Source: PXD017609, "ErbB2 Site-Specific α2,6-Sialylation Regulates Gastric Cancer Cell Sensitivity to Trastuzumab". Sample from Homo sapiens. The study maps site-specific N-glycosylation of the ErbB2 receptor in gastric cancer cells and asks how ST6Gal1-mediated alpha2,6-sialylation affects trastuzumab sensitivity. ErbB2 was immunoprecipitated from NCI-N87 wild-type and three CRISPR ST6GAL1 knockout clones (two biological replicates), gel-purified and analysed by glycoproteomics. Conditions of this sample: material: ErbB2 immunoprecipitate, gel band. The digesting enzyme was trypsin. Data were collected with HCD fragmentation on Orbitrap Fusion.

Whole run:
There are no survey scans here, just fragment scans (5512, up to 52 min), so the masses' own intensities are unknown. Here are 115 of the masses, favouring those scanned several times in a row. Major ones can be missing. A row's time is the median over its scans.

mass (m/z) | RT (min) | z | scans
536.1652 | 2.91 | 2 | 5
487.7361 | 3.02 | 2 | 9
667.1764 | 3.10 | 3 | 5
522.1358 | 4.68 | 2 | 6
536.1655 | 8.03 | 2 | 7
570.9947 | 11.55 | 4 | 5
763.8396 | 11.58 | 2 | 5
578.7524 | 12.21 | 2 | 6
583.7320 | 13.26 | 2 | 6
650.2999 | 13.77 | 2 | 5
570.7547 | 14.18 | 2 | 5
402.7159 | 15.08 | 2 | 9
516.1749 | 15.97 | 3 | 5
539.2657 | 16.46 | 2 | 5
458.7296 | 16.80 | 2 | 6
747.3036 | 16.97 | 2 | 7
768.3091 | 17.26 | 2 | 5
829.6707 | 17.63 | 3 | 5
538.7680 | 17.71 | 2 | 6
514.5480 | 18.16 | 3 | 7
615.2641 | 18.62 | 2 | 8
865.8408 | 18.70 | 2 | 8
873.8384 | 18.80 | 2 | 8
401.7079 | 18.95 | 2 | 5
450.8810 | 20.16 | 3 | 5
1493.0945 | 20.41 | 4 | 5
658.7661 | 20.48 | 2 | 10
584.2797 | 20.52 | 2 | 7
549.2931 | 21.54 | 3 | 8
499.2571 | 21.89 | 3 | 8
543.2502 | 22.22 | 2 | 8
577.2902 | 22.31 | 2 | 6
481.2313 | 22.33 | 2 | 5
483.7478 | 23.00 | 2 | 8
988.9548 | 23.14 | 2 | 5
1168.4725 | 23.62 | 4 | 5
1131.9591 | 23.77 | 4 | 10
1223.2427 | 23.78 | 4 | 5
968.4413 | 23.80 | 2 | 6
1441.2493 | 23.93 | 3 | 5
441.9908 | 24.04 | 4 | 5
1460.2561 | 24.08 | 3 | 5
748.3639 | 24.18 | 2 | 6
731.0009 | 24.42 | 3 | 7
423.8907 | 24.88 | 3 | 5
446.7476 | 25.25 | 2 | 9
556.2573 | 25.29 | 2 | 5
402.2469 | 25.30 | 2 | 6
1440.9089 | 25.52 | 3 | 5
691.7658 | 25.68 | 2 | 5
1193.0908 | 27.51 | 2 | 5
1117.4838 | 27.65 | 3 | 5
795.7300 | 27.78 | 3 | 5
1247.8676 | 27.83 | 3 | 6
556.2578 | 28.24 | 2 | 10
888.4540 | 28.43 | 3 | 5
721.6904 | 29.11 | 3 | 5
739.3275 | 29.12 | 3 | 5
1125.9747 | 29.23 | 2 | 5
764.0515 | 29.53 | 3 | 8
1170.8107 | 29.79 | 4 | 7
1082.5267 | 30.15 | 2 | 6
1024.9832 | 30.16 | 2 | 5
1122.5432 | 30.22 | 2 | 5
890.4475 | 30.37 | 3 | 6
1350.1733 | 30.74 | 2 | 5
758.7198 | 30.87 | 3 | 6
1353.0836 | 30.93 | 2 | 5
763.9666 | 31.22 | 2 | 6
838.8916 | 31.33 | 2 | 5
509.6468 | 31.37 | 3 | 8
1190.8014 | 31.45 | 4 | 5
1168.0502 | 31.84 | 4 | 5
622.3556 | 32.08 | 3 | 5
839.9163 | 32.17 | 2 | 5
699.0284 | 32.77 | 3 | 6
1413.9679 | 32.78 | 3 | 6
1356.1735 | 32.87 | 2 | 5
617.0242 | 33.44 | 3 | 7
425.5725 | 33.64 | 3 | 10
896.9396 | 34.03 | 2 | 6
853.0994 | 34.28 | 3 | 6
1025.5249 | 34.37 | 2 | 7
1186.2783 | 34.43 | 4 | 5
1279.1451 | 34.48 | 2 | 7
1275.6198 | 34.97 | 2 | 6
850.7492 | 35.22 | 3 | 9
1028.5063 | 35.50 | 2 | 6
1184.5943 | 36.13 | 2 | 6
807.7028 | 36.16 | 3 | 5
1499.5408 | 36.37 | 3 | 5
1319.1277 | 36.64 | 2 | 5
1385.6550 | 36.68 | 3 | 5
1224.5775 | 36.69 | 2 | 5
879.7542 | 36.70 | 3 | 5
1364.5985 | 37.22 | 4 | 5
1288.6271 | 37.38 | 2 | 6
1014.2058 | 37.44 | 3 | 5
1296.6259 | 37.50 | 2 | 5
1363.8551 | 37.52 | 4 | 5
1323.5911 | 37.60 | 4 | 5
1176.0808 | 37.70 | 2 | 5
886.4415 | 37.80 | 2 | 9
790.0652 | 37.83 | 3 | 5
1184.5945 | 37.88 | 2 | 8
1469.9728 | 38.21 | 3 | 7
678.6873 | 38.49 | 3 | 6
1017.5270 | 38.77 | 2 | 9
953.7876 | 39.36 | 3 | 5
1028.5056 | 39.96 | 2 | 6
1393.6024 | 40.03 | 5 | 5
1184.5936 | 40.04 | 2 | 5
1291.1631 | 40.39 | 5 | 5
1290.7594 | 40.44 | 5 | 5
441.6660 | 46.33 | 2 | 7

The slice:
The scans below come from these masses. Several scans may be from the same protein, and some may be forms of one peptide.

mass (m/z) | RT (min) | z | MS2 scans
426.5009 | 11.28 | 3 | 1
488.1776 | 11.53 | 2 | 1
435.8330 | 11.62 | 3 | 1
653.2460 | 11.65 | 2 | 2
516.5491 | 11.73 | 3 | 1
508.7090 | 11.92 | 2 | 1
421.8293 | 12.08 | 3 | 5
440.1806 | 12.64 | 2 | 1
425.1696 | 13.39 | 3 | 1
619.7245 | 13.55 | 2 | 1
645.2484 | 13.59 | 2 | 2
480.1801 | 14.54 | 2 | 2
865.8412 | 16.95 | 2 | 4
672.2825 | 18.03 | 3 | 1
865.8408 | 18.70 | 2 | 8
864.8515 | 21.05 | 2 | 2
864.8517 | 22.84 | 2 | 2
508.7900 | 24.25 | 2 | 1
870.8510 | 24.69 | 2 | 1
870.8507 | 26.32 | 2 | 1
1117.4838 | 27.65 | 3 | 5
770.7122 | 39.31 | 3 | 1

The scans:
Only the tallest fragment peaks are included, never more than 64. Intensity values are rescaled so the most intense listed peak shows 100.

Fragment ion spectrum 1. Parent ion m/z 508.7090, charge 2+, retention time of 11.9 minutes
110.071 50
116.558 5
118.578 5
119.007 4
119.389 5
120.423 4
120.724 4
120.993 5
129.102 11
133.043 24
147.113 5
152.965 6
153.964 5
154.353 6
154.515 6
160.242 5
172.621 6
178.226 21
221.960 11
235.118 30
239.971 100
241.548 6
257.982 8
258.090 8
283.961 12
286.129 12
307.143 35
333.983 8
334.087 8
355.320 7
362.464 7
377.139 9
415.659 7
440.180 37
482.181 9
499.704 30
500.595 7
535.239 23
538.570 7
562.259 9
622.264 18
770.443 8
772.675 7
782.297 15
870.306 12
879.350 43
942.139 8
Putative peptide: HPC[+57.0215]SPMC[+57.0215]K, probability 99%
Fragment matches: 147.113 is y1 +K; 307.143 is y2 +C[+57.0215]; 535.239 is y4 +PM; 622.264 is y5 +S; 782.297 is y6 +C[+57.0215]; 879.350 is y7 +P; 440.180 is y7 2+; 235.118 is b2 +HP; 482.181 is b4 +C[+57.0215]S; 870.306 is b7 +PMC[+57.0215]; 129.102 is y1-H2O; 377.139 is b3-H2O; 499.704 is precursor-H2O 2+; 258.090 is internal PC[+57.0215]; 110.071 is H immonium; 133.043 is C(cam) immonium

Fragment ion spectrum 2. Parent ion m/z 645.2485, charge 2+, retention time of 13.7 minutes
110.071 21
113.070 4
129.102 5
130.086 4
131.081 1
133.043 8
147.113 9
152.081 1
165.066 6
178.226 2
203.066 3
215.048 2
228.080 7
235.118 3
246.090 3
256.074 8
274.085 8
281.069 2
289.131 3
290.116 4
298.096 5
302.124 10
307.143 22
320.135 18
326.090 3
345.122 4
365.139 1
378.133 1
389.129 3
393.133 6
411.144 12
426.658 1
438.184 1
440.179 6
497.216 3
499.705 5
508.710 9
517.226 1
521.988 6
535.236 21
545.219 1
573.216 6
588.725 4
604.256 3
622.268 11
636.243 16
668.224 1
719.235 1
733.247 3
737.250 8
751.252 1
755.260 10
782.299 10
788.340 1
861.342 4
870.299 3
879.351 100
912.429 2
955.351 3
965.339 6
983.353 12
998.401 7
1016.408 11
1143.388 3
Relative to scan 1, the neutral mass is about 273.08 Da heavier. The peaks in common include that scan's y1, y2, y4, y5, y6, y7 and y7 2+. Moved by the same mass: that scan's b4 to 755.260 (b6 here), b7 to 1143.388 (b9 here).
Putative peptide: [+42.0106]-AC[+57.0215]HPC[+57.0215]SPMC[+57.0215]K, probability 85%
Fragment matches: 147.113 is y1 +K; 307.143 is y2 +C[+57.0215]; 438.184 is y3 +M; 535.236 is y4 +P; 622.268 is y5 +S; 782.299 is y6 +C[+57.0215]; 879.351 is y7 +P; 440.179 is y7 2+; 1016.408 is y8 +H; 508.710 is y8 2+; 588.725 is y9 2+ +C[+57.0215]; 274.085 is b2 +[+42.0106]-AC[+57.0215]; 411.144 is b3 +H; 668.224 is b5 +PC[+57.0215]; 755.260 is b6 +S; 378.133 is b6 2+; 426.658 is b7 2+ +P; 983.353 is b8 +M; 1143.388 is b9 +C[+57.0215]; 129.102 is y1-H2O; 130.086 is y1-NH3; 289.131 is y2-H2O; 290.116 is y2-NH3; 517.226 is y4-H2O; 604.256 is y5-H2O; 861.342 is y7-H2O; 998.401 is y8-H2O; 499.705 is y8-H2O 2+; 256.074 is b2-H2O; 393.133 is b3-H2O; 737.250 is b6-H2O; 965.339 is b8-H2O; 246.090 is a2; 955.351 is a8; 636.243 is precursor-H2O 2+; 235.118 is internal HP; 298.096 is internal C[+57.0215]H; 345.122 is internal PC[+57.0215]S; 389.129 is internal PMC[+57.0215]; 573.216 is internal PC[+57.0215]SPM; 733.247 is internal PC[+57.0215]SPMC[+57.0215]; 110.071 is H immonium; 133.043 is C(cam) immonium

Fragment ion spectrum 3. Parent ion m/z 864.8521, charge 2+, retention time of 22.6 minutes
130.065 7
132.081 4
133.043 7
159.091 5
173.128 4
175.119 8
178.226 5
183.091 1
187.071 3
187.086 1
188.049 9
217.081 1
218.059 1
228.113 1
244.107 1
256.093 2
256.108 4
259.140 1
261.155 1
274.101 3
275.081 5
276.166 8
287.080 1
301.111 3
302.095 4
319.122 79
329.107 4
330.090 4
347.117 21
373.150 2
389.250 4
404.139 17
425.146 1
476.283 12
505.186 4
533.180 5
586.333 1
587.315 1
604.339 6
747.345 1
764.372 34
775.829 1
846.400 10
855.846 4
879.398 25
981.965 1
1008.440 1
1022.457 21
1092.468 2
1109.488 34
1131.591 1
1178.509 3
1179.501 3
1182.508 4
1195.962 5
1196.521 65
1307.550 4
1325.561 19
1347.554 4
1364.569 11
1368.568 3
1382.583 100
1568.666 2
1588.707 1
Putative peptide: C[+57.0215]WGESSE[+14.0157]DC[+57.0215]QSLTR, probability 90%
Fragment matches: 175.119 is y1 +R; 276.166 is y2 +T; 389.250 is y3 +L; 476.283 is y4 +S; 604.339 is y5 +Q; 764.372 is y6 +C[+57.0215]; 879.398 is y7 +D; 1022.457 is y8 +E[+14.0157]; 1109.488 is y9 +S; 1196.521 is y10 +S; 1325.561 is y11 +E; 1382.583 is y12 +G; 1568.666 is y13 +W; 347.117 is b2 +C[+57.0215]W; 404.139 is b3 +G; 533.180 is b4 +E; 259.140 is y2-NH3; 586.333 is y5-H2O; 587.315 is y5-NH3; 747.345 is y6-NH3; 1092.468 is y9-NH3; 1178.509 is y10-H2O; 1179.501 is y10-NH3; 1307.550 is y11-H2O; 1364.569 is y12-H2O; 775.829 is y13-H2O 2+; 329.107 is b2-H2O; 133.043 is a1; 319.122 is a2; 505.186 is a4; 855.846 is precursor-H2O 2+; 187.071 is internal GE; 217.081 is internal ES; 244.107 is internal WG; 256.093 is internal GES-H2O; 274.101 is internal GES; 373.150 is internal WGE; 159.091 is W immonium

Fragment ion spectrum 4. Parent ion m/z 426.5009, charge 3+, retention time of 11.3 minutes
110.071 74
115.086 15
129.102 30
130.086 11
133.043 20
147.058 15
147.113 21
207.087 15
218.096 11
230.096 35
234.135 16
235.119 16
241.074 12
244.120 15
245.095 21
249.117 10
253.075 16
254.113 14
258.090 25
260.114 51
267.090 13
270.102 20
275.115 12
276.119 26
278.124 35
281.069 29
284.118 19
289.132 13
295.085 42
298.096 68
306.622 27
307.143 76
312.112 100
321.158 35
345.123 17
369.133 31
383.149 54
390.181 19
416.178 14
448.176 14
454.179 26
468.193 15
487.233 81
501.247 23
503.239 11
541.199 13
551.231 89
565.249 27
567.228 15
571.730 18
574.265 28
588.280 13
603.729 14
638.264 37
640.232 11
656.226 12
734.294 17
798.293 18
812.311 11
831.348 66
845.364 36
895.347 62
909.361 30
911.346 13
Putative peptide: AC[+71.0371]HPC[+57.0215]SPM[+15.9949]C[+57.0215]K, probability 70%
Fragment matches: 147.113 is y1 +K; 307.143 is y2 +C[+57.0215]; 454.179 is y3 +M[+15.9949]; 551.231 is y4 +P; 276.119 is y4 2+; 638.264 is y5 +S; 798.293 is y6 +C[+57.0215]; 895.347 is y7 +P; 448.176 is y7 2+; 603.729 is y9 2+ +C[+71.0371]H; 383.149 is b3 +AC[+71.0371]H; 640.232 is b5 +PC[+57.0215]; 129.102 is y1-H2O; 130.086 is y1-NH3; 289.132 is y2-H2O; 390.181 is y3-CH4SO; 487.233 is y4-CH4SO; 244.120 is y4-CH4SO 2+; 574.265 is y5-CH4SO; 734.294 is y6-CH4SO; 831.348 is y7-CH4SO; 416.178 is y7-CH4SO 2+; 571.730 is y9-CH4SO 2+; 218.096 is a2; 345.123 is internal PC[+57.0215]S; 110.071 is H immonium; 133.043 is C(cam) immonium

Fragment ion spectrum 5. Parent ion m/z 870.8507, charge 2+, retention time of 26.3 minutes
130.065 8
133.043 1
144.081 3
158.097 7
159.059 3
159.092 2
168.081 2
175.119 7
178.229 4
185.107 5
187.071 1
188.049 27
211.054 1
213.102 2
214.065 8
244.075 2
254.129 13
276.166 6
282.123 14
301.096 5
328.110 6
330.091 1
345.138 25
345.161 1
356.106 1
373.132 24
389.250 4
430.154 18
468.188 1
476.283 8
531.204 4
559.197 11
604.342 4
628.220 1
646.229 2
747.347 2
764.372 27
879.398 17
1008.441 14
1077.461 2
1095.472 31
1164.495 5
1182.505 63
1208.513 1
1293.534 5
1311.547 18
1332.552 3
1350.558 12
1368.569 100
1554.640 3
Compared with scan 3, the neutral mass is about 12.00 Da heavier. The peaks in common include scan 3's y1, y2, y3, y4, y5, y6 and y7.
Putative peptide: [+26.0157]-C[+57.0215]WGESSEDC[+57.0215]QSLTR, probability 85%
Fragment matches: 175.119 is y1 +R; 276.166 is y2 +T; 389.250 is y3 +L; 476.283 is y4 +S; 604.342 is y5 +Q; 764.372 is y6 +C[+57.0215]; 879.398 is y7 +D; 1008.441 is y8 +E; 1095.472 is y9 +S; 1182.505 is y10 +S; 1311.547 is y11 +E; 1368.569 is y12 +G; 1554.640 is y13 +W; 373.132 is b2 +[+26.0157]-C[+57.0215]W; 430.154 is b3 +G; 559.197 is b4 +E; 646.229 is b5 +S; 747.347 is y6-NH3; 1077.461 is y9-H2O; 1164.495 is y10-H2O; 1293.534 is y11-H2O; 1350.558 is y12-H2O; 628.220 is b5-H2O; 159.059 is a1; 345.138 is a2; 531.204 is a4; 187.071 is internal GE; 133.043 is C(cam) immonium; 159.092 is W immonium

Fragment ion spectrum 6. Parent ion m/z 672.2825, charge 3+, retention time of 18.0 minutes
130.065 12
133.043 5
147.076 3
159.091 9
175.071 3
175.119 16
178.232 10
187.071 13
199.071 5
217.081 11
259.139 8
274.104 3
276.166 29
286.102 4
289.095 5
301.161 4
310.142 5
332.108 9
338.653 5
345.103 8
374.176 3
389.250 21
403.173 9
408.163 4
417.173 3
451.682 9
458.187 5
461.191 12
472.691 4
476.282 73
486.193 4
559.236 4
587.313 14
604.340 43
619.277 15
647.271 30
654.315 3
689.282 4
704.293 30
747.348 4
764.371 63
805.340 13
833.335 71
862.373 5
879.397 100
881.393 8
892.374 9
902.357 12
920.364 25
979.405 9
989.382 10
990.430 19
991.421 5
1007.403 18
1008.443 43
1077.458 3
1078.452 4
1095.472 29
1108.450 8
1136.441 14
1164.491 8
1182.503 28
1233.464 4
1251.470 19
Relative to scan 5, this peptide measures about 274.14 Da heavier. Shared peaks include that scan's y3, y4, y5, y6, y7, y8, y9 and y10. Shifted by that mass: that scan's b2 to 647.271 (b5 here), b3 to 704.293 (b6 here), b4 to 833.335 (b7 here), b5 to 920.364 (b8 here).
Putative peptide: GSRC[+57.0215]WGESSEDC[+57.0215]QSLTR, probability 99%
Fragment matches: 175.119 is y1 +R; 276.166 is y2 +T; 389.250 is y3 +L; 476.282 is y4 +S; 604.340 is y5 +Q; 764.371 is y6 +C[+57.0215]; 879.397 is y7 +D; 1008.443 is y8 +E; 1095.472 is y9 +S; 1182.503 is y10 +S; 979.405 is y16 2+; 301.161 is b3 +GSR; 461.191 is b4 +C[+57.0215]; 647.271 is b5 +W; 704.293 is b6 +G; 833.335 is b7 +E; 417.173 is b7 2+; 920.364 is b8 +S; 1007.403 is b9 +S; 1136.441 is b10 +E; 1251.470 is b11 +D; 259.139 is y2-NH3; 587.313 is y5-NH3; 747.348 is y6-NH3; 374.176 is y6-NH3 2+; 862.373 is y7-NH3; 990.430 is y8-H2O; 991.421 is y8-NH3; 1077.458 is y9-H2O; 1078.452 is y9-NH3; 1164.491 is y10-H2O; 408.163 is b7-H2O 2+; 902.357 is b8-H2O; 451.682 is b8-H2O 2+; 989.382 is b9-H2O; 1233.464 is b11-H2O; 619.277 is a5; 805.340 is a7; 892.374 is a8; 1108.450 is a10; 147.076 is internal SS-CO; 175.071 is internal SS; 187.071 is internal GE; 199.071 is internal ES-H2O; 217.081 is internal ES; 274.104 is internal GES; 289.095 is internal C[+57.0215]Q; 332.108 is internal SED; 133.043 is C(cam) immonium; 159.091 is W immonium

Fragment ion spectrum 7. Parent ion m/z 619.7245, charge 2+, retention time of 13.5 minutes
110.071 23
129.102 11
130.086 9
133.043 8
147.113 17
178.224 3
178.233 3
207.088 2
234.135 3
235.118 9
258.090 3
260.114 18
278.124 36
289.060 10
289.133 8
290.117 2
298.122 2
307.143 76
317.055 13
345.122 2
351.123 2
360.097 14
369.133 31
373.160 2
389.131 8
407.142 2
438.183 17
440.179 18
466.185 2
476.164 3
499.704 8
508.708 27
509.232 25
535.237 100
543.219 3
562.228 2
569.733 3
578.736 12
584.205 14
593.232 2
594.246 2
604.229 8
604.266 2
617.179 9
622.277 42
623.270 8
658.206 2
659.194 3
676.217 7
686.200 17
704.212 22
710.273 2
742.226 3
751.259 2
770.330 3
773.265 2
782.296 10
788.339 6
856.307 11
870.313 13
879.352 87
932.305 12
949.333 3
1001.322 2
Compared with scan 2, this peptide measures about 51.05 Da lighter. Shared peaks include scan 2's y1, y2, y3 and y4. Moved by the same mass: scan 2's b5 to 617.179, b6 to 704.212, b8 to 932.305.
Putative peptide: AC[+57.0215]HPC[+47.9847]SPMC[+57.0215]K, probability 90%
Fragment matches: 147.113 is y1 +K; 307.143 is y2 +C[+57.0215]; 438.183 is y3 +M; 535.237 is y4 +P; 773.265 is y6 +C[+47.9847]S; 870.313 is y7 +P; 584.205 is y9 2+ +C[+57.0215]H; 369.133 is b3 +AC[+57.0215]H; 466.185 is b4 +P; 617.179 is b5 +C[+47.9847]; 704.212 is b6 +S; 932.305 is b8 +PM; 129.102 is y1-H2O; 130.086 is y1-NH3; 289.133 is y2-H2O; 290.117 is y2-NH3; 351.123 is b3-H2O; 686.200 is b6-H2O; 676.217 is a6; 235.118 is internal HP; 389.131 is internal PMC[+57.0215]; 476.164 is internal SPMC[+57.0215]; 110.071 is H immonium; 133.043 is C(cam) immonium

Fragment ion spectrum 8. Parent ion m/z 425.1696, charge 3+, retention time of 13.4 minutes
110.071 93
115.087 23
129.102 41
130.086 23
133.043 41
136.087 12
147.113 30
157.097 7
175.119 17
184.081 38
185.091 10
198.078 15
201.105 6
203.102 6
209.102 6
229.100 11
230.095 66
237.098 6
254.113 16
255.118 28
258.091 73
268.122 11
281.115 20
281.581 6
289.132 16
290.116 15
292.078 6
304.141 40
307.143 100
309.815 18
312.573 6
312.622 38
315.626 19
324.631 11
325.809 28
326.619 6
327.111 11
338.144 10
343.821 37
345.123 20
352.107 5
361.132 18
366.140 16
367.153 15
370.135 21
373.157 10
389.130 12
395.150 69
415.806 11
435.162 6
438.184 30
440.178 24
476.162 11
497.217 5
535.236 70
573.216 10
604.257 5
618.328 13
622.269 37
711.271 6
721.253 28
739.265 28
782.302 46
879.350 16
Relative to scan 2, the neutral mass is about 16.00 Da lighter. The peaks in common include that scan's y1, y2, y3, y4, y5, y6, y7 and y7 2+. Moved by the same mass, divided by the ion's charge: scan 2's b2 to 258.091, b3 to 395.150, b6 to 739.265, b6 2+ to 370.135.
Putative peptide: [+26.0157]-AC[+57.0215]HPC[+57.0215]SPMC[+57.0215]K, probability 90%
Fragment matches: 147.113 is y1 +K; 307.143 is y2 +C[+57.0215]; 438.184 is y3 +M; 535.236 is y4 +P; 268.122 is y4 2+; 622.269 is y5 +S; 782.302 is y6 +C[+57.0215]; 879.350 is y7 +P; 440.178 is y7 2+; 258.091 is b2 +[+26.0157]-AC[+57.0215]; 395.150 is b3 +H; 198.078 is b3 2+; 326.619 is b5 2+ +PC[+57.0215]; 739.265 is b6 +S; 370.135 is b6 2+; 129.102 is y1-H2O; 130.086 is y1-NH3; 289.132 is y2-H2O; 290.116 is y2-NH3; 604.257 is y5-H2O; 721.253 is b6-H2O; 361.132 is b6-H2O 2+; 230.095 is a2; 367.153 is a3; 711.271 is a6; 157.097 is internal SP-CO; 185.091 is internal SP; 201.105 is internal PM-CO; 229.100 is internal PM; 292.078 is internal MC[+57.0215]; 327.111 is internal PC[+57.0215]S-H2O; 345.123 is internal PC[+57.0215]S; 389.130 is internal PMC[+57.0215]; 476.162 is internal C[+57.0215]SPM; 573.216 is internal PC[+57.0215]SPM; 110.071 is H immonium; 133.043 is C(cam) immonium

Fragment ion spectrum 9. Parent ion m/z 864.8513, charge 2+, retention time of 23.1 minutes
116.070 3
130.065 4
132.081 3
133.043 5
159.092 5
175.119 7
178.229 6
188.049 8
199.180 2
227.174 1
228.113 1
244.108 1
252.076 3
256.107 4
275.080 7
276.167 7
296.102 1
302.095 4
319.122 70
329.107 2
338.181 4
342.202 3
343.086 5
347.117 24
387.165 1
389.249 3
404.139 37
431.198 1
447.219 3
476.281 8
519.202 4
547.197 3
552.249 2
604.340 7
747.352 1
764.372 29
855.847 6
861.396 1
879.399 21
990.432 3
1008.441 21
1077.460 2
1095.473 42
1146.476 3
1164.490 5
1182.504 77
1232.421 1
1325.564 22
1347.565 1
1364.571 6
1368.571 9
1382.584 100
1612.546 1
Same precursor as scan 3 and at about the same time. A modification may sit on another residue here, which would move the fragments between the two sites. Shared peaks include that scan's y2, y3, y4, y5, y6, y7, y11 and y12.
Putative peptide: C[+57.0215]WGE[+14.0157]SSEDC[+57.0215]QSLTR, probability 90%
Fragment matches: 175.119 is y1 +R; 276.167 is y2 +T; 389.249 is y3 +L; 476.281 is y4 +S; 604.340 is y5 +Q; 764.372 is y6 +C[+57.0215]; 879.399 is y7 +D; 1008.441 is y8 +E; 1095.473 is y9 +S; 1182.504 is y10 +S; 1325.564 is y11 +E[+14.0157]; 1382.584 is y12 +G; 347.117 is b2 +C[+57.0215]W; 404.139 is b3 +G; 547.197 is b4 +E[+14.0157]; 747.352 is y6-NH3; 861.396 is y7-H2O; 431.198 is y7-H2O 2+; 990.432 is y8-H2O; 1077.460 is y9-H2O; 1164.490 is y10-H2O; 1364.571 is y12-H2O; 329.107 is b2-H2O; 133.043 is a1; 319.122 is a2; 519.202 is a4; 855.847 is precursor-H2O 2+; 244.108 is internal WG; 387.165 is internal WGE[+14.0157]; 159.092 is W immonium

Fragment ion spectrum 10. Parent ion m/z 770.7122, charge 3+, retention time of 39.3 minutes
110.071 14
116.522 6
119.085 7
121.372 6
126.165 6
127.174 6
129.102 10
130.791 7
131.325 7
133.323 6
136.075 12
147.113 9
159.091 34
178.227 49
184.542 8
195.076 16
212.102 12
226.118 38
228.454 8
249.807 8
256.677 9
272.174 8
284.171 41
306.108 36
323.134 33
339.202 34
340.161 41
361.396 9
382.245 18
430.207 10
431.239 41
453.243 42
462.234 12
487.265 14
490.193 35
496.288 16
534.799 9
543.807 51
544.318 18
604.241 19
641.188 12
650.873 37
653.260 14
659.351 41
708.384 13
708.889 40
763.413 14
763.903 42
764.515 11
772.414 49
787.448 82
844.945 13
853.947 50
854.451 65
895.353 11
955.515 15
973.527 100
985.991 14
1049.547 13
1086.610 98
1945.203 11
Putative peptide: NPQLC[+47.9847]YQDTILWKDIFHK, probability 90%
Fragment matches: 147.113 is y1 +K; 284.171 is y2 +H; 431.239 is y3 +F; 544.318 is y4 +I; 659.351 is y5 +D; 787.448 is y6 +K; 973.527 is y7 +W; 487.265 is y7 2+; 1086.610 is y8 +L; 543.807 is y8 2+; 650.873 is y10 2+ +TI; 708.384 is y11 2+ +D; 772.414 is y12 2+ +Q; 853.947 is y13 2+ +Y; 985.991 is y15 2+ +LC[+47.9847]; 212.102 is b2 +NP; 340.161 is b3 +Q; 453.243 is b4 +L; 604.241 is b5 +C[+47.9847]; 895.353 is b7 +YQ; 129.102 is y1-H2O; 955.515 is y7-H2O; 534.799 is y8-H2O 2+; 763.413 is y12-H2O 2+; 763.903 is y12-NH3 2+; 844.945 is y13-H2O 2+; 195.076 is b2-NH3; 323.134 is b3-NH3; 226.118 is internal PQ; 339.202 is internal PQL; 430.207 is internal WKD; 490.193 is internal PQLC[+47.9847]; 653.260 is internal PQLC[+47.9847]Y; 110.071 is H immonium; 136.075 is Y immonium; 159.091 is W immonium; 854.451 is y13 2+ M+1

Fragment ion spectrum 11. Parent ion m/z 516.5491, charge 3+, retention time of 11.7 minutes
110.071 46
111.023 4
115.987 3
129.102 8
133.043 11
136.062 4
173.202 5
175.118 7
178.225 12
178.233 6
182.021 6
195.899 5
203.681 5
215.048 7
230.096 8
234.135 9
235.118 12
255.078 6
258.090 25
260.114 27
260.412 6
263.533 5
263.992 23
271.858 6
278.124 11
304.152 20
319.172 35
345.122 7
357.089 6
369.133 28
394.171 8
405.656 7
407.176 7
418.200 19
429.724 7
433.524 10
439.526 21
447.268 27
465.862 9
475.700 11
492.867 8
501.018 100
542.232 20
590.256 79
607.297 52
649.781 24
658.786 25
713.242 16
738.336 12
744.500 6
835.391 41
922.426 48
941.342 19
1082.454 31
Putative peptide: AC[+57.0215]HPC[+57.0215]SPMC[+57.0215]KGSR, probability 99%
Fragment matches: 175.118 is y1 +R; 319.172 is y3 +GS; 447.268 is y4 +K; 607.297 is y5 +C[+57.0215]; 304.152 is y5 2+; 738.336 is y6 +M; 835.391 is y7 +P; 418.200 is y7 2+; 922.426 is y8 +S; 1082.454 is y9 +C[+57.0215]; 590.256 is y10 2+ +P; 658.786 is y11 2+ +H; 439.526 is y11 3+; 492.867 is y12 3+ +C[+57.0215]; 369.133 is b3 +AC[+57.0215]H; 713.242 is b6 +PC[+57.0215]S; 405.656 is b7 2+ +P; 941.342 is b8 +M; 649.781 is y11-H2O 2+; 230.096 is internal PC[+57.0215]-CO; 235.118 is internal HP; 258.090 is internal PC[+57.0215]; 345.122 is internal PC[+57.0215]S; 110.071 is H immonium; 133.043 is C(cam) immonium

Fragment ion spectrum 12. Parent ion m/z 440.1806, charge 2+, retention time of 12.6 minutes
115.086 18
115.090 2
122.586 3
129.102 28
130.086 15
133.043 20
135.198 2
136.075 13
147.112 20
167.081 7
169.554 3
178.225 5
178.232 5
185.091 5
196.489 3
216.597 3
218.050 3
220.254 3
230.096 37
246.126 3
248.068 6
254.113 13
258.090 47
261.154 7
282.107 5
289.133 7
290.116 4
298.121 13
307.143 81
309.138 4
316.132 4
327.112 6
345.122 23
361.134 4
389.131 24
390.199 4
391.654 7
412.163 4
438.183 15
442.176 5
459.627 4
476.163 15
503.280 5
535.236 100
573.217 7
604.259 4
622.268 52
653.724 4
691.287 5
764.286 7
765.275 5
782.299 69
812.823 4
Against scan 1, this peptide measures about 137.06 Da lighter. Shared peaks include that scan's y1, y2, y4, y5 and y6. Shifted by that mass: scan 1's b4 to 345.122 (b3 here).
Putative peptide: PC[+57.0215]SPMC[+57.0215]K, probability 99%
Fragment matches: 147.112 is y1 +K; 307.143 is y2 +C[+57.0215]; 438.183 is y3 +M; 535.236 is y4 +P; 622.268 is y5 +S; 782.299 is y6 +C[+57.0215]; 391.654 is y6 2+; 258.090 is b2 +PC[+57.0215]; 345.122 is b3 +S; 442.176 is b4 +P; 573.217 is b5 +M; 129.102 is y1-H2O; 130.086 is y1-NH3; 289.133 is y2-H2O; 290.116 is y2-NH3; 604.259 is y5-H2O; 764.286 is y6-H2O; 765.275 is y6-NH3; 327.112 is b3-H2O; 230.096 is a2; 167.081 is internal SP-H2O; 185.091 is internal SP; 248.068 is internal C[+57.0215]S; 298.121 is internal SPM-H2O; 316.132 is internal SPM; 389.131 is internal PMC[+57.0215]; 476.163 is internal C[+57.0215]SPM; 133.043 is C(cam) immonium

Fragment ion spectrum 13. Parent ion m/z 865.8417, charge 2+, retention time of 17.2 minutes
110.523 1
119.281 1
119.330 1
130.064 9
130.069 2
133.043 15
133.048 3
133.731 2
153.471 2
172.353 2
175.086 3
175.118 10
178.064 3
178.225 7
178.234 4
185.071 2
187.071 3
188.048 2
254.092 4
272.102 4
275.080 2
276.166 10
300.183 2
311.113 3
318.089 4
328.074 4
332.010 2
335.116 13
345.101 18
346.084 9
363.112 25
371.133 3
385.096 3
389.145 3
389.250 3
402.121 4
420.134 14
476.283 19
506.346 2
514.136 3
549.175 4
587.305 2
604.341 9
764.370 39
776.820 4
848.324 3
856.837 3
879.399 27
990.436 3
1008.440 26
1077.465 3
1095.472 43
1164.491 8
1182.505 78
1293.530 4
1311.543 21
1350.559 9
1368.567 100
Compared with scan 3, the neutral mass is about 1.98 Da heavier. The peaks in common include that scan's y1, y2, y3, y4, y5, y6 and y7.
Putative peptide: C[+57.0215]W[+15.9949]GESSEDC[+57.0215]QSLTR, probability 90%
Fragment matches: 175.118 is y1 +R; 276.166 is y2 +T; 389.250 is y3 +L; 476.283 is y4 +S; 604.341 is y5 +Q; 764.370 is y6 +C[+57.0215]; 879.399 is y7 +D; 1008.440 is y8 +E; 1095.472 is y9 +S; 1182.505 is y10 +S; 1311.543 is y11 +E; 1368.567 is y12 +G; 363.112 is b2 +C[+57.0215]W[+15.9949]; 420.134 is b3 +G; 549.175 is b4 +E; 990.436 is y8-H2O; 1077.465 is y9-H2O; 1164.491 is y10-H2O; 1293.530 is y11-H2O; 1350.559 is y12-H2O; 776.820 is y13-H2O 2+; 345.101 is b2-H2O; 402.121 is b3-H2O; 133.043 is a1; 335.116 is a2; 856.837 is precursor-H2O 2+; 187.071 is internal GE; 371.133 is internal W[+15.9949]GE-H2O; 389.145 is internal W[+15.9949]GE

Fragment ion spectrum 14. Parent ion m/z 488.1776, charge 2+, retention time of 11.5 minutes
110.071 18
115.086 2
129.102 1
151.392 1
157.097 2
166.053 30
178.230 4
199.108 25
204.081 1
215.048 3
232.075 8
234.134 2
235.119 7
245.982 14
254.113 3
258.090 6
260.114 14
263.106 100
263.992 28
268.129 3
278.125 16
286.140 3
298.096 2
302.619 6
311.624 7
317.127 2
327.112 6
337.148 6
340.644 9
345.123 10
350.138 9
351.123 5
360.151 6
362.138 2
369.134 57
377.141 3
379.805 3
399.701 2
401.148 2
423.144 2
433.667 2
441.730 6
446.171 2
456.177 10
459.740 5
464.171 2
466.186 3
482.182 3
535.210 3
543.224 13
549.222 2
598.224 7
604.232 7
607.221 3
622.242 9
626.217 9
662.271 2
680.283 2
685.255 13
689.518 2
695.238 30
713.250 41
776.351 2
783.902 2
Compared with scan 11, this peptide measures about 572.28 Da lighter. Shared peaks include that scan's b3 and b6. Shifted by that mass: scan 11's y6 to 166.053 (y1 here), y7 to 263.106 (y2 here), y8 to 350.138 (y3 here).
Putative peptide: AC[+57.0215]HPC[+57.0215]SPM[+15.9949], probability 99%
Fragment matches: 166.053 is y1 +M[+15.9949]; 263.106 is y2 +P; 350.138 is y3 +S; 607.221 is y5 +PC[+57.0215]; 232.075 is b2 +AC[+57.0215]; 369.134 is b3 +H; 466.186 is b4 +P; 626.217 is b5 +C[+57.0215]; 713.250 is b6 +S; 199.108 is y2-CH4SO; 286.140 is y3-CH4SO; 446.171 is y4-CH4SO; 543.224 is y5-CH4SO; 680.283 is y6-CH4SO; 351.123 is b3-H2O; 695.238 is b6-H2O; 204.081 is a2; 598.224 is a5; 685.255 is a6; 456.177 is precursor-CH4SO 2+; 235.119 is internal HP; 258.090 is internal PC[+57.0215]; 298.096 is internal C[+57.0215]H; 327.112 is internal PC[+57.0215]S-H2O; 345.123 is internal PC[+57.0215]S; 482.182 is internal HPC[+57.0215]S; 110.071 is H immonium

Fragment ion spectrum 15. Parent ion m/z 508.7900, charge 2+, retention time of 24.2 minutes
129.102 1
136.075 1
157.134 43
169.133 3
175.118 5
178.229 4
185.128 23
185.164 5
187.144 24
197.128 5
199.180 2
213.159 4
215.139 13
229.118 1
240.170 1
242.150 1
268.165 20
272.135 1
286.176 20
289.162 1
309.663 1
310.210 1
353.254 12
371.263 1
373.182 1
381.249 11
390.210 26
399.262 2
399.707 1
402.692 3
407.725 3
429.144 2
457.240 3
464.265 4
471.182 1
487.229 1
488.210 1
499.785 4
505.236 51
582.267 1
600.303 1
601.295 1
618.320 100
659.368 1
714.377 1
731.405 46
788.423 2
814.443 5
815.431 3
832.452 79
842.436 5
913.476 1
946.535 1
Putative peptide: ALTLIDTNR, probability 99%
Fragment matches: 175.118 is y1 +R; 289.162 is y2 +N; 390.210 is y3 +T; 505.236 is y4 +D; 618.320 is y5 +I; 309.663 is y5 2+; 731.405 is y6 +L; 832.452 is y7 +T; 185.128 is b2 +AL; 286.176 is b3 +T; 399.262 is b4 +L; 272.135 is y2-NH3; 373.182 is y3-NH3; 487.229 is y4-H2O; 488.210 is y4-NH3; 601.295 is y5-NH3; 714.377 is y6-NH3; 814.443 is y7-H2O; 815.431 is y7-NH3; 407.725 is y7-H2O 2+; 464.265 is y8-H2O 2+; 268.165 is b3-H2O; 381.249 is b4-H2O; 157.134 is a2; 371.263 is a4; 499.785 is precursor-H2O 2+; 187.144 is internal LT-CO; 197.128 is internal LT-H2O; 215.139 is internal LT; 229.118 is internal ID

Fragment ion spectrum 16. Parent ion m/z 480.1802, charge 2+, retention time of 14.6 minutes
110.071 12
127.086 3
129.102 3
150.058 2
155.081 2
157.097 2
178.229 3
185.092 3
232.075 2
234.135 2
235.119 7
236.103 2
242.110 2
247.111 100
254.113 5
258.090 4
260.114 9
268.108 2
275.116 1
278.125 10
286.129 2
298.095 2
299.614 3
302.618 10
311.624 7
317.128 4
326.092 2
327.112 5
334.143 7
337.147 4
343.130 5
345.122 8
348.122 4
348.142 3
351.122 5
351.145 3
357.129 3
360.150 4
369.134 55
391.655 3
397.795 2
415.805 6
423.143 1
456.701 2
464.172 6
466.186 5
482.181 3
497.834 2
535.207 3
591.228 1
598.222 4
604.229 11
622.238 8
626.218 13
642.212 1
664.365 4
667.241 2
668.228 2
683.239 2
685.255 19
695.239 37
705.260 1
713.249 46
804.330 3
Relative to scan 14, the neutral mass is about 15.99 Da lighter. The peaks in common include scan 14's b2, b3, b4, b5 and b6. Moved by the same mass: that scan's y1 to 150.058, y2 to 247.111, y3 to 334.143, y5 to 591.228.
Putative peptide: AC[+57.0215]HPC[+57.0215]SPM, probability 99%
Fragment matches: 150.058 is y1 +M; 247.111 is y2 +P; 334.143 is y3 +S; 591.228 is y5 +PC[+57.0215]; 232.075 is b2 +AC[+57.0215]; 369.134 is b3 +H; 466.186 is b4 +P; 626.218 is b5 +C[+57.0215]; 713.249 is b6 +S; 357.129 is b6 2+; 351.122 is b3-H2O; 695.239 is b6-H2O; 348.122 is b6-H2O 2+; 598.222 is a5; 685.255 is a6; 157.097 is internal SP-CO; 185.092 is internal SP; 235.119 is internal HP; 258.090 is internal PC[+57.0215]; 298.095 is internal C[+57.0215]H; 327.112 is internal PC[+57.0215]S-H2O; 345.122 is internal PC[+57.0215]S; 482.181 is internal HPC[+57.0215]S; 110.071 is H immonium

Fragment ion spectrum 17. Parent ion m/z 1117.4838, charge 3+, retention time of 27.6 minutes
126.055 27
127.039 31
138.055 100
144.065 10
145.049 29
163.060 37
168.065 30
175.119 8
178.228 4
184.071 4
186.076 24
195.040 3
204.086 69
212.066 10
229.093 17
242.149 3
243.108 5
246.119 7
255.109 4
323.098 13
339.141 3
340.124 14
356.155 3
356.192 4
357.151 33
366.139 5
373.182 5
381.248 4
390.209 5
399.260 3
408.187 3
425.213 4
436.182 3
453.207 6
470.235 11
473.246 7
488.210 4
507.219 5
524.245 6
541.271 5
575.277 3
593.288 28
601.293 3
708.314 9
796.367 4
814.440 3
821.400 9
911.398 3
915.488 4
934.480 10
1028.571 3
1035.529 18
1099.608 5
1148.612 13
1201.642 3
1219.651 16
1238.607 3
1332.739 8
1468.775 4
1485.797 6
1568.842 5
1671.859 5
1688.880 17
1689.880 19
Putative peptide: NNQLALTLIDTN[+1864.6342]R, probability 90%
Fragment matches: 175.119 is y1 +R; 390.209 is y3 +TN; 229.093 is b2 +NN; 357.151 is b3 +Q; 470.235 is b4 +L; 541.271 is b5 +A; 373.182 is y3-NH3; 488.210 is y4-NH3; 601.293 is y5-NH3; 814.440 is y7-H2O; 212.066 is b2-NH3; 339.141 is b3-H2O; 340.124 is b3-NH3; 453.207 is b4-NH3; 524.245 is b5-NH3; 138.055 is HexNAc fragment; 144.065 is HexNAc fragment; 168.065 is HexNAc-2H2O; 186.076 is HexNAc-H2O; 204.086 is HexNAc; 366.139 is HexHexNAc; 1485.797 is Y0; 1688.880 is Y1; 242.149 is internal QL; 243.108 is internal NQ; 356.192 is internal NQL; 399.260 is internal LALT; 1689.880 is Y1 M+1

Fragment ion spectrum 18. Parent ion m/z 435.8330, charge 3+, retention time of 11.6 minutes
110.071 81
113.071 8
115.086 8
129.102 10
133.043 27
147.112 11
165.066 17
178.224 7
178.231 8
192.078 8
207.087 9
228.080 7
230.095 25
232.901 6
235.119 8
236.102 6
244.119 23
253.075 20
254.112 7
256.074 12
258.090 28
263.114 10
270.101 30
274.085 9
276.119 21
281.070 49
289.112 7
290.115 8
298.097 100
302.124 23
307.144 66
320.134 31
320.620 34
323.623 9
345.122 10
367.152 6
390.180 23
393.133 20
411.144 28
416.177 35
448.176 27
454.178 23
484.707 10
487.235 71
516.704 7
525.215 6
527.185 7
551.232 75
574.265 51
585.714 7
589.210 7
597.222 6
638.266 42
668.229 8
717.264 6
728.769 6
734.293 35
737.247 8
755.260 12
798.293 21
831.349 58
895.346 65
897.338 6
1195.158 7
Compared with scan 2, the neutral mass is about 15.99 Da heavier. Recurring here: that scan's b2, b3, b5, b6, y1 and y2. Shifted by that mass: scan 2's y3 to 454.178, y4 to 551.232, y5 to 638.266, y6 to 798.293, y7 to 895.346.
Putative peptide: [+42.0106]-AC[+57.0215]HPC[+57.0215]SPM[+15.9949]C[+57.0215]K, probability 80%
Fragment matches: 147.112 is y1 +K; 307.144 is y2 +C[+57.0215]; 454.178 is y3 +M[+15.9949]; 551.232 is y4 +P; 276.119 is y4 2+; 638.266 is y5 +S; 798.293 is y6 +C[+57.0215]; 895.346 is y7 +P; 448.176 is y7 2+; 516.704 is y8 2+ +H; 274.085 is b2 +[+42.0106]-AC[+57.0215]; 411.144 is b3 +H; 668.229 is b5 +PC[+57.0215]; 755.260 is b6 +S; 129.102 is y1-H2O; 290.115 is y2-NH3; 390.180 is y3-CH4SO; 487.235 is y4-CH4SO; 244.119 is y4-CH4SO 2+; 574.265 is y5-CH4SO; 734.293 is y6-CH4SO; 831.349 is y7-CH4SO; 416.177 is y7-CH4SO 2+; 484.707 is y8-CH4SO 2+; 256.074 is b2-H2O; 393.133 is b3-H2O; 737.247 is b6-H2O; 345.122 is internal PC[+57.0215]S; 589.210 is internal PC[+57.0215]SPM[+15.9949]; 110.071 is H immonium; 133.043 is C(cam) immonium

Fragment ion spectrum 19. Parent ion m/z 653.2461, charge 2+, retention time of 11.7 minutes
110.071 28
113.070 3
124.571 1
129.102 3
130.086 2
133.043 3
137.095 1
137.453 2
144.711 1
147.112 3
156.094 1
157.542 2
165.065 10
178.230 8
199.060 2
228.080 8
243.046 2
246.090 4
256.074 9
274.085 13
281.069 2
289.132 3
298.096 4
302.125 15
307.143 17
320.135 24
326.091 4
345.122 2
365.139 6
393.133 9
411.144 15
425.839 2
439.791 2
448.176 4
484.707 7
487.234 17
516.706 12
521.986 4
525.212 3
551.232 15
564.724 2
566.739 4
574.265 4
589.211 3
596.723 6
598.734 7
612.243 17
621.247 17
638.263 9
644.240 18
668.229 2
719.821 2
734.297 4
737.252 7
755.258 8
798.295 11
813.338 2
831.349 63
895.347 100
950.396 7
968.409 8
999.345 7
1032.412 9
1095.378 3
Relative to scan 2, this peptide measures about 16.00 Da heavier. Recurring here: that scan's b2, b3, b5, b6, y1 and y2. Shifted by that mass: that scan's b8 to 999.345, y4 to 551.232, y5 to 638.263, y6 to 798.295, y7 to 895.347.
Putative peptide: [+42.0106]-AC[+57.0215]HPC[+57.0215]SPM[+15.9949]C[+57.0215]K, probability 75%; alternatively [+42.0106]-AC[+57.0215]HPC[+57.0215]SP[+15.9949]MC[+57.0215]K, probability 5%
Fragment matches under the best match: 147.112 is y1 +K; 307.143 is y2 +C[+57.0215]; 551.232 is y4 +PM[+15.9949]; 638.263 is y5 +S; 798.295 is y6 +C[+57.0215]; 895.347 is y7 +P; 448.176 is y7 2+; 1032.412 is y8 +H; 516.706 is y8 2+; 596.723 is y9 2+ +C[+57.0215]; 274.085 is b2 +[+42.0106]-AC[+57.0215]; 411.144 is b3 +H; 668.229 is b5 +PC[+57.0215]; 755.258 is b6 +S; 999.345 is b8 +PM[+15.9949]; 129.102 is y1-H2O; 130.086 is y1-NH3; 289.132 is y2-H2O; 487.234 is y4-CH4SO; 574.265 is y5-CH4SO; 734.297 is y6-CH4SO; 831.349 is y7-CH4SO; 968.409 is y8-CH4SO; 484.707 is y8-CH4SO 2+; 564.724 is y9-CH4SO 2+; 256.074 is b2-H2O; 393.133 is b3-H2O; 737.252 is b6-H2O; 1095.378 is b9-CH4SO; 246.090 is a2; 621.247 is precursor-CH4SO 2+; 644.240 is precursor-H2O 2+; 298.096 is internal C[+57.0215]H; 345.122 is internal PC[+57.0215]S; 589.211 is internal PC[+57.0215]SPM[+15.9949]; 110.071 is H immonium; 133.043 is C(cam) immonium

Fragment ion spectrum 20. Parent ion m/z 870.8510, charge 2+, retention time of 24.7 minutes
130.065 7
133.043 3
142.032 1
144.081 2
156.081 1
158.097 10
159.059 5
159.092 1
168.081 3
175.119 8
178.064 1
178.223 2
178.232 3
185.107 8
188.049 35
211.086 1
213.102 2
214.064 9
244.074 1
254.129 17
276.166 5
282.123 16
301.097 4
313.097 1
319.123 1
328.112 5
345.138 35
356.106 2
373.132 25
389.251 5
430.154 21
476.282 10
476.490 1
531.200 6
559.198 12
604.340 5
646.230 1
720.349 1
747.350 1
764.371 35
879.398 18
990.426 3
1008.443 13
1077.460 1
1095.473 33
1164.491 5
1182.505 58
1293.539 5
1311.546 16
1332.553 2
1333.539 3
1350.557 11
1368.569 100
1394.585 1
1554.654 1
Same precursor as scan 5, but 2 min earlier. The peaks in common include that scan's y6, y7, y8, y9, y10, y11, y12 and y13.
Putative peptide: [+26.0157]-C[+57.0215]WGESSEDC[+57.0215]QSLTR, probability 90%
Fragment matches: 175.119 is y1 +R; 276.166 is y2 +T; 389.251 is y3 +L; 476.282 is y4 +S; 604.340 is y5 +Q; 764.371 is y6 +C[+57.0215]; 879.398 is y7 +D; 1008.443 is y8 +E; 1095.473 is y9 +S; 1182.505 is y10 +S; 1311.546 is y11 +E; 1368.569 is y12 +G; 1554.654 is y13 +W; 373.132 is b2 +[+26.0157]-C[+57.0215]W; 430.154 is b3 +G; 559.198 is b4 +E; 646.230 is b5 +S; 747.350 is y6-NH3; 990.426 is y8-H2O; 1077.460 is y9-H2O; 1164.491 is y10-H2O; 1293.539 is y11-H2O; 1350.557 is y12-H2O; 159.059 is a1; 345.138 is a2; 531.200 is a4; 133.043 is C(cam) immonium; 159.092 is W immonium

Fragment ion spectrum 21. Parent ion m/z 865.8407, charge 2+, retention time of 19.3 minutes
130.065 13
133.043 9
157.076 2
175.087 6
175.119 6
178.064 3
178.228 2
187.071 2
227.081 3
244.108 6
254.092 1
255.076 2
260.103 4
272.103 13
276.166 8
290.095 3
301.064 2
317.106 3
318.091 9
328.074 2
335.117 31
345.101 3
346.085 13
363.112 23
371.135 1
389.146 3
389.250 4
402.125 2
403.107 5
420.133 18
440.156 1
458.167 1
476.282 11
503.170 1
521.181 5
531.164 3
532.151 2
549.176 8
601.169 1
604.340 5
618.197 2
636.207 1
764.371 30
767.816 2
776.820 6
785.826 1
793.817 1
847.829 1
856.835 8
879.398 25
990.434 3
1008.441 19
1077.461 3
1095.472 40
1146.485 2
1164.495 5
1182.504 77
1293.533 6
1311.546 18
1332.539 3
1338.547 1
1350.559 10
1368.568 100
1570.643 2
The same precursor as scan 13, but 2 min later. Shared peaks include that scan's y5, y6, y7, y8, y9, y10, y11 and y12.
Putative peptide: C[+57.0215]W[+15.9949]GESSEDC[+57.0215]QSLTR, probability 90%
Fragment matches: 175.119 is y1 +R; 276.166 is y2 +T; 389.250 is y3 +L; 476.282 is y4 +S; 604.340 is y5 +Q; 764.371 is y6 +C[+57.0215]; 879.398 is y7 +D; 1008.441 is y8 +E; 1095.472 is y9 +S; 1182.504 is y10 +S; 1311.546 is y11 +E; 1368.568 is y12 +G; 1570.643 is y13 +W[+15.9949]; 785.826 is y13 2+; 363.112 is b2 +C[+57.0215]W[+15.9949]; 420.133 is b3 +G; 549.176 is b4 +E; 636.207 is b5 +S; 990.434 is y8-H2O; 1077.461 is y9-H2O; 1164.495 is y10-H2O; 1293.533 is y11-H2O; 1350.559 is y12-H2O; 776.820 is y13-H2O 2+; 345.101 is b2-H2O; 402.125 is b3-H2O; 531.164 is b4-H2O; 618.197 is b5-H2O; 133.043 is a1; 335.117 is a2; 521.181 is a4; 856.835 is precursor-H2O 2+; 187.071 is internal GE; 260.103 is internal W[+15.9949]G; 371.135 is internal W[+15.9949]GE-H2O; 389.146 is internal W[+15.9949]GE

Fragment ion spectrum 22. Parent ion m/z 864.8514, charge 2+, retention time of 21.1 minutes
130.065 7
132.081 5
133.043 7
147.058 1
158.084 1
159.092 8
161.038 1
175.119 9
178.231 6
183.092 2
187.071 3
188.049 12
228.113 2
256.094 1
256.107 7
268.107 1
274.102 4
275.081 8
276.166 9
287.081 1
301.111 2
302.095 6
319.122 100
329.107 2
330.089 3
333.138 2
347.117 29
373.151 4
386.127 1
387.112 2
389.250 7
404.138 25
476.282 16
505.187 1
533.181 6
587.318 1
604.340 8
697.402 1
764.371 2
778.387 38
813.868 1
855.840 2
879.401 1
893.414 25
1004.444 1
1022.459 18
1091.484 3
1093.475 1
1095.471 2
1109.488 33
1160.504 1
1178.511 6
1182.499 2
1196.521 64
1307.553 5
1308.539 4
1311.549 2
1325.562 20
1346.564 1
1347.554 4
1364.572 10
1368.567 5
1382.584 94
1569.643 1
The same precursor as scan 9, but 2 min earlier. A modification may sit on another residue here, which would move the fragments between the two sites. The peaks in common include that scan's b3, y1, y2, y3, y4, y5, y11 and y12.
Putative peptide: C[+57.0215]WGESSEDC[+71.0371]QSLTR, probability 90%
Fragment matches: 175.119 is y1 +R; 276.166 is y2 +T; 389.250 is y3 +L; 476.282 is y4 +S; 604.340 is y5 +Q; 778.387 is y6 +C[+71.0371]; 893.414 is y7 +D; 1022.459 is y8 +E; 1109.488 is y9 +S; 1196.521 is y10 +S; 1325.562 is y11 +E; 1382.584 is y12 +G; 347.117 is b2 +C[+57.0215]W; 404.138 is b3 +G; 533.181 is b4 +E; 587.318 is y5-NH3; 1004.444 is y8-H2O; 1091.484 is y9-H2O; 1178.511 is y10-H2O; 1307.553 is y11-H2O; 1308.539 is y11-NH3; 1364.572 is y12-H2O; 329.107 is b2-H2O; 386.127 is b3-H2O; 133.043 is a1; 319.122 is a2; 505.187 is a4; 855.840 is precursor-H2O 2+; 187.071 is internal GE; 256.094 is internal GES-H2O; 274.102 is internal GES; 373.151 is internal WGE; 159.092 is W immonium

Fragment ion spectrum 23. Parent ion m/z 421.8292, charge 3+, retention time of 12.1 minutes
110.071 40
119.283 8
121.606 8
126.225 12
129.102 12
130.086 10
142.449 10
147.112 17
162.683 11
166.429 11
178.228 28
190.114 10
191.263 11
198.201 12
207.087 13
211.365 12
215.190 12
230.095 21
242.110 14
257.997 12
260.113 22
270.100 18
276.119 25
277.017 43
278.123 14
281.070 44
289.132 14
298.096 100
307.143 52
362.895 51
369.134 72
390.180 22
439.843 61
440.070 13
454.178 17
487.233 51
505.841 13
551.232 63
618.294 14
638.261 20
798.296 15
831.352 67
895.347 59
Relative to scan 14, this peptide measures about 288.13 Da heavier. The peaks in common include scan 14's b3. Shifted by that mass: scan 14's y1 to 454.178 (y3 here), y2 to 551.232 (y4 here), y3 to 638.261 (y5 here), y5 to 895.347 (y7 here).
Putative peptide: AC[+57.0215]HPC[+57.0215]SPM[+15.9949]C[+57.0215]K, probability 99%
Fragment matches: 147.112 is y1 +K; 307.143 is y2 +C[+57.0215]; 454.178 is y3 +M[+15.9949]; 551.232 is y4 +P; 276.119 is y4 2+; 638.261 is y5 +S; 798.296 is y6 +C[+57.0215]; 895.347 is y7 +P; 369.134 is b3 +AC[+57.0215]H; 129.102 is y1-H2O; 130.086 is y1-NH3; 289.132 is y2-H2O; 390.180 is y3-CH4SO; 487.233 is y4-CH4SO; 831.352 is y7-CH4SO; 110.071 is H immonium

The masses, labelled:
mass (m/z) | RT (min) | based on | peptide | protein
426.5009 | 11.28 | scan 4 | AC[+71.0371]HPC[+57.0215]SPM[+15.9949]C[+57.0215]K (uncertain) | ERBB2, if the peptide is right
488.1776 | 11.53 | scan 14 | AC[+57.0215]HPC[+57.0215]SPM[+15.9949] | ERBB2
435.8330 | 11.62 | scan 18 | [+42.0106]-AC[+57.0215]HPC[+57.0215]SPM[+15.9949]C[+57.0215]K (uncertain) | ERBB2, if the peptide is right
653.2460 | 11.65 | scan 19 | [+42.0106]-AC[+57.0215]HPC[+57.0215]SPM[+15.9949]C[+57.0215]K (uncertain) | ERBB2, if the peptide is right
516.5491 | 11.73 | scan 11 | AC[+57.0215]HPC[+57.0215]SPMC[+57.0215]KGSR | ERBB2
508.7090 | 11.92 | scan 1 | HPC[+57.0215]SPMC[+57.0215]K | ERBB2
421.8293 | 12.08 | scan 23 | AC[+57.0215]HPC[+57.0215]SPM[+15.9949]C[+57.0215]K | ERBB2
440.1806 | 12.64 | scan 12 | PC[+57.0215]SPMC[+57.0215]K | ERBB2
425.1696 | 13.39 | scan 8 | [+26.0157]-AC[+57.0215]HPC[+57.0215]SPMC[+57.0215]K | ERBB2
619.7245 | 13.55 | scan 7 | AC[+57.0215]HPC[+47.9847]SPMC[+57.0215]K | ERBB2
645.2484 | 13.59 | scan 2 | [+42.0106]-AC[+57.0215]HPC[+57.0215]SPMC[+57.0215]K | ERBB2
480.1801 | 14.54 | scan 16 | AC[+57.0215]HPC[+57.0215]SPM | ERBB2
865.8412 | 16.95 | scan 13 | C[+57.0215]W[+15.9949]GESSEDC[+57.0215]QSLTR | ERBB2
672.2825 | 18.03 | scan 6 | GSRC[+57.0215]WGESSEDC[+57.0215]QSLTR | ERBB2
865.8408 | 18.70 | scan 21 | C[+57.0215]W[+15.9949]GESSEDC[+57.0215]QSLTR | ERBB2
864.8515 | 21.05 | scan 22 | C[+57.0215]WGESSEDC[+71.0371]QSLTR | ERBB2
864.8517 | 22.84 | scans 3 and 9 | C[+57.0215]WGE[+14.0157]SSEDC[+57.0215]QSLTR | ERBB2
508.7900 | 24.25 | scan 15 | ALTLIDTNR | ERBB2
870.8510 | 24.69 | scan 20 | [+26.0157]-C[+57.0215]WGESSEDC[+57.0215]QSLTR | ERBB2
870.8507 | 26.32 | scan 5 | [+26.0157]-C[+57.0215]WGESSEDC[+57.0215]QSLTR | ERBB2
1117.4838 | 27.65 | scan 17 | NNQLALTLIDTN[+1864.6342]R | ERBB2
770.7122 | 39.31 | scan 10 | NPQLC[+47.9847]YQDTILWKDIFHK | ERBB2

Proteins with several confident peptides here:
- Scans 1, 2, 3, 5, 6, 7, 8, 9, 10, 11, 12, 13, 14, 15, 16, 17, 20, 21, 22 and 23: 10 peptides of Receptor tyrosine-protein kinase erbB-2 (ERBB2, P04626). These scans cover residues 158-188 and 191-217 of its 1255 residues. Scans 4, 18 and 19 may belong here too.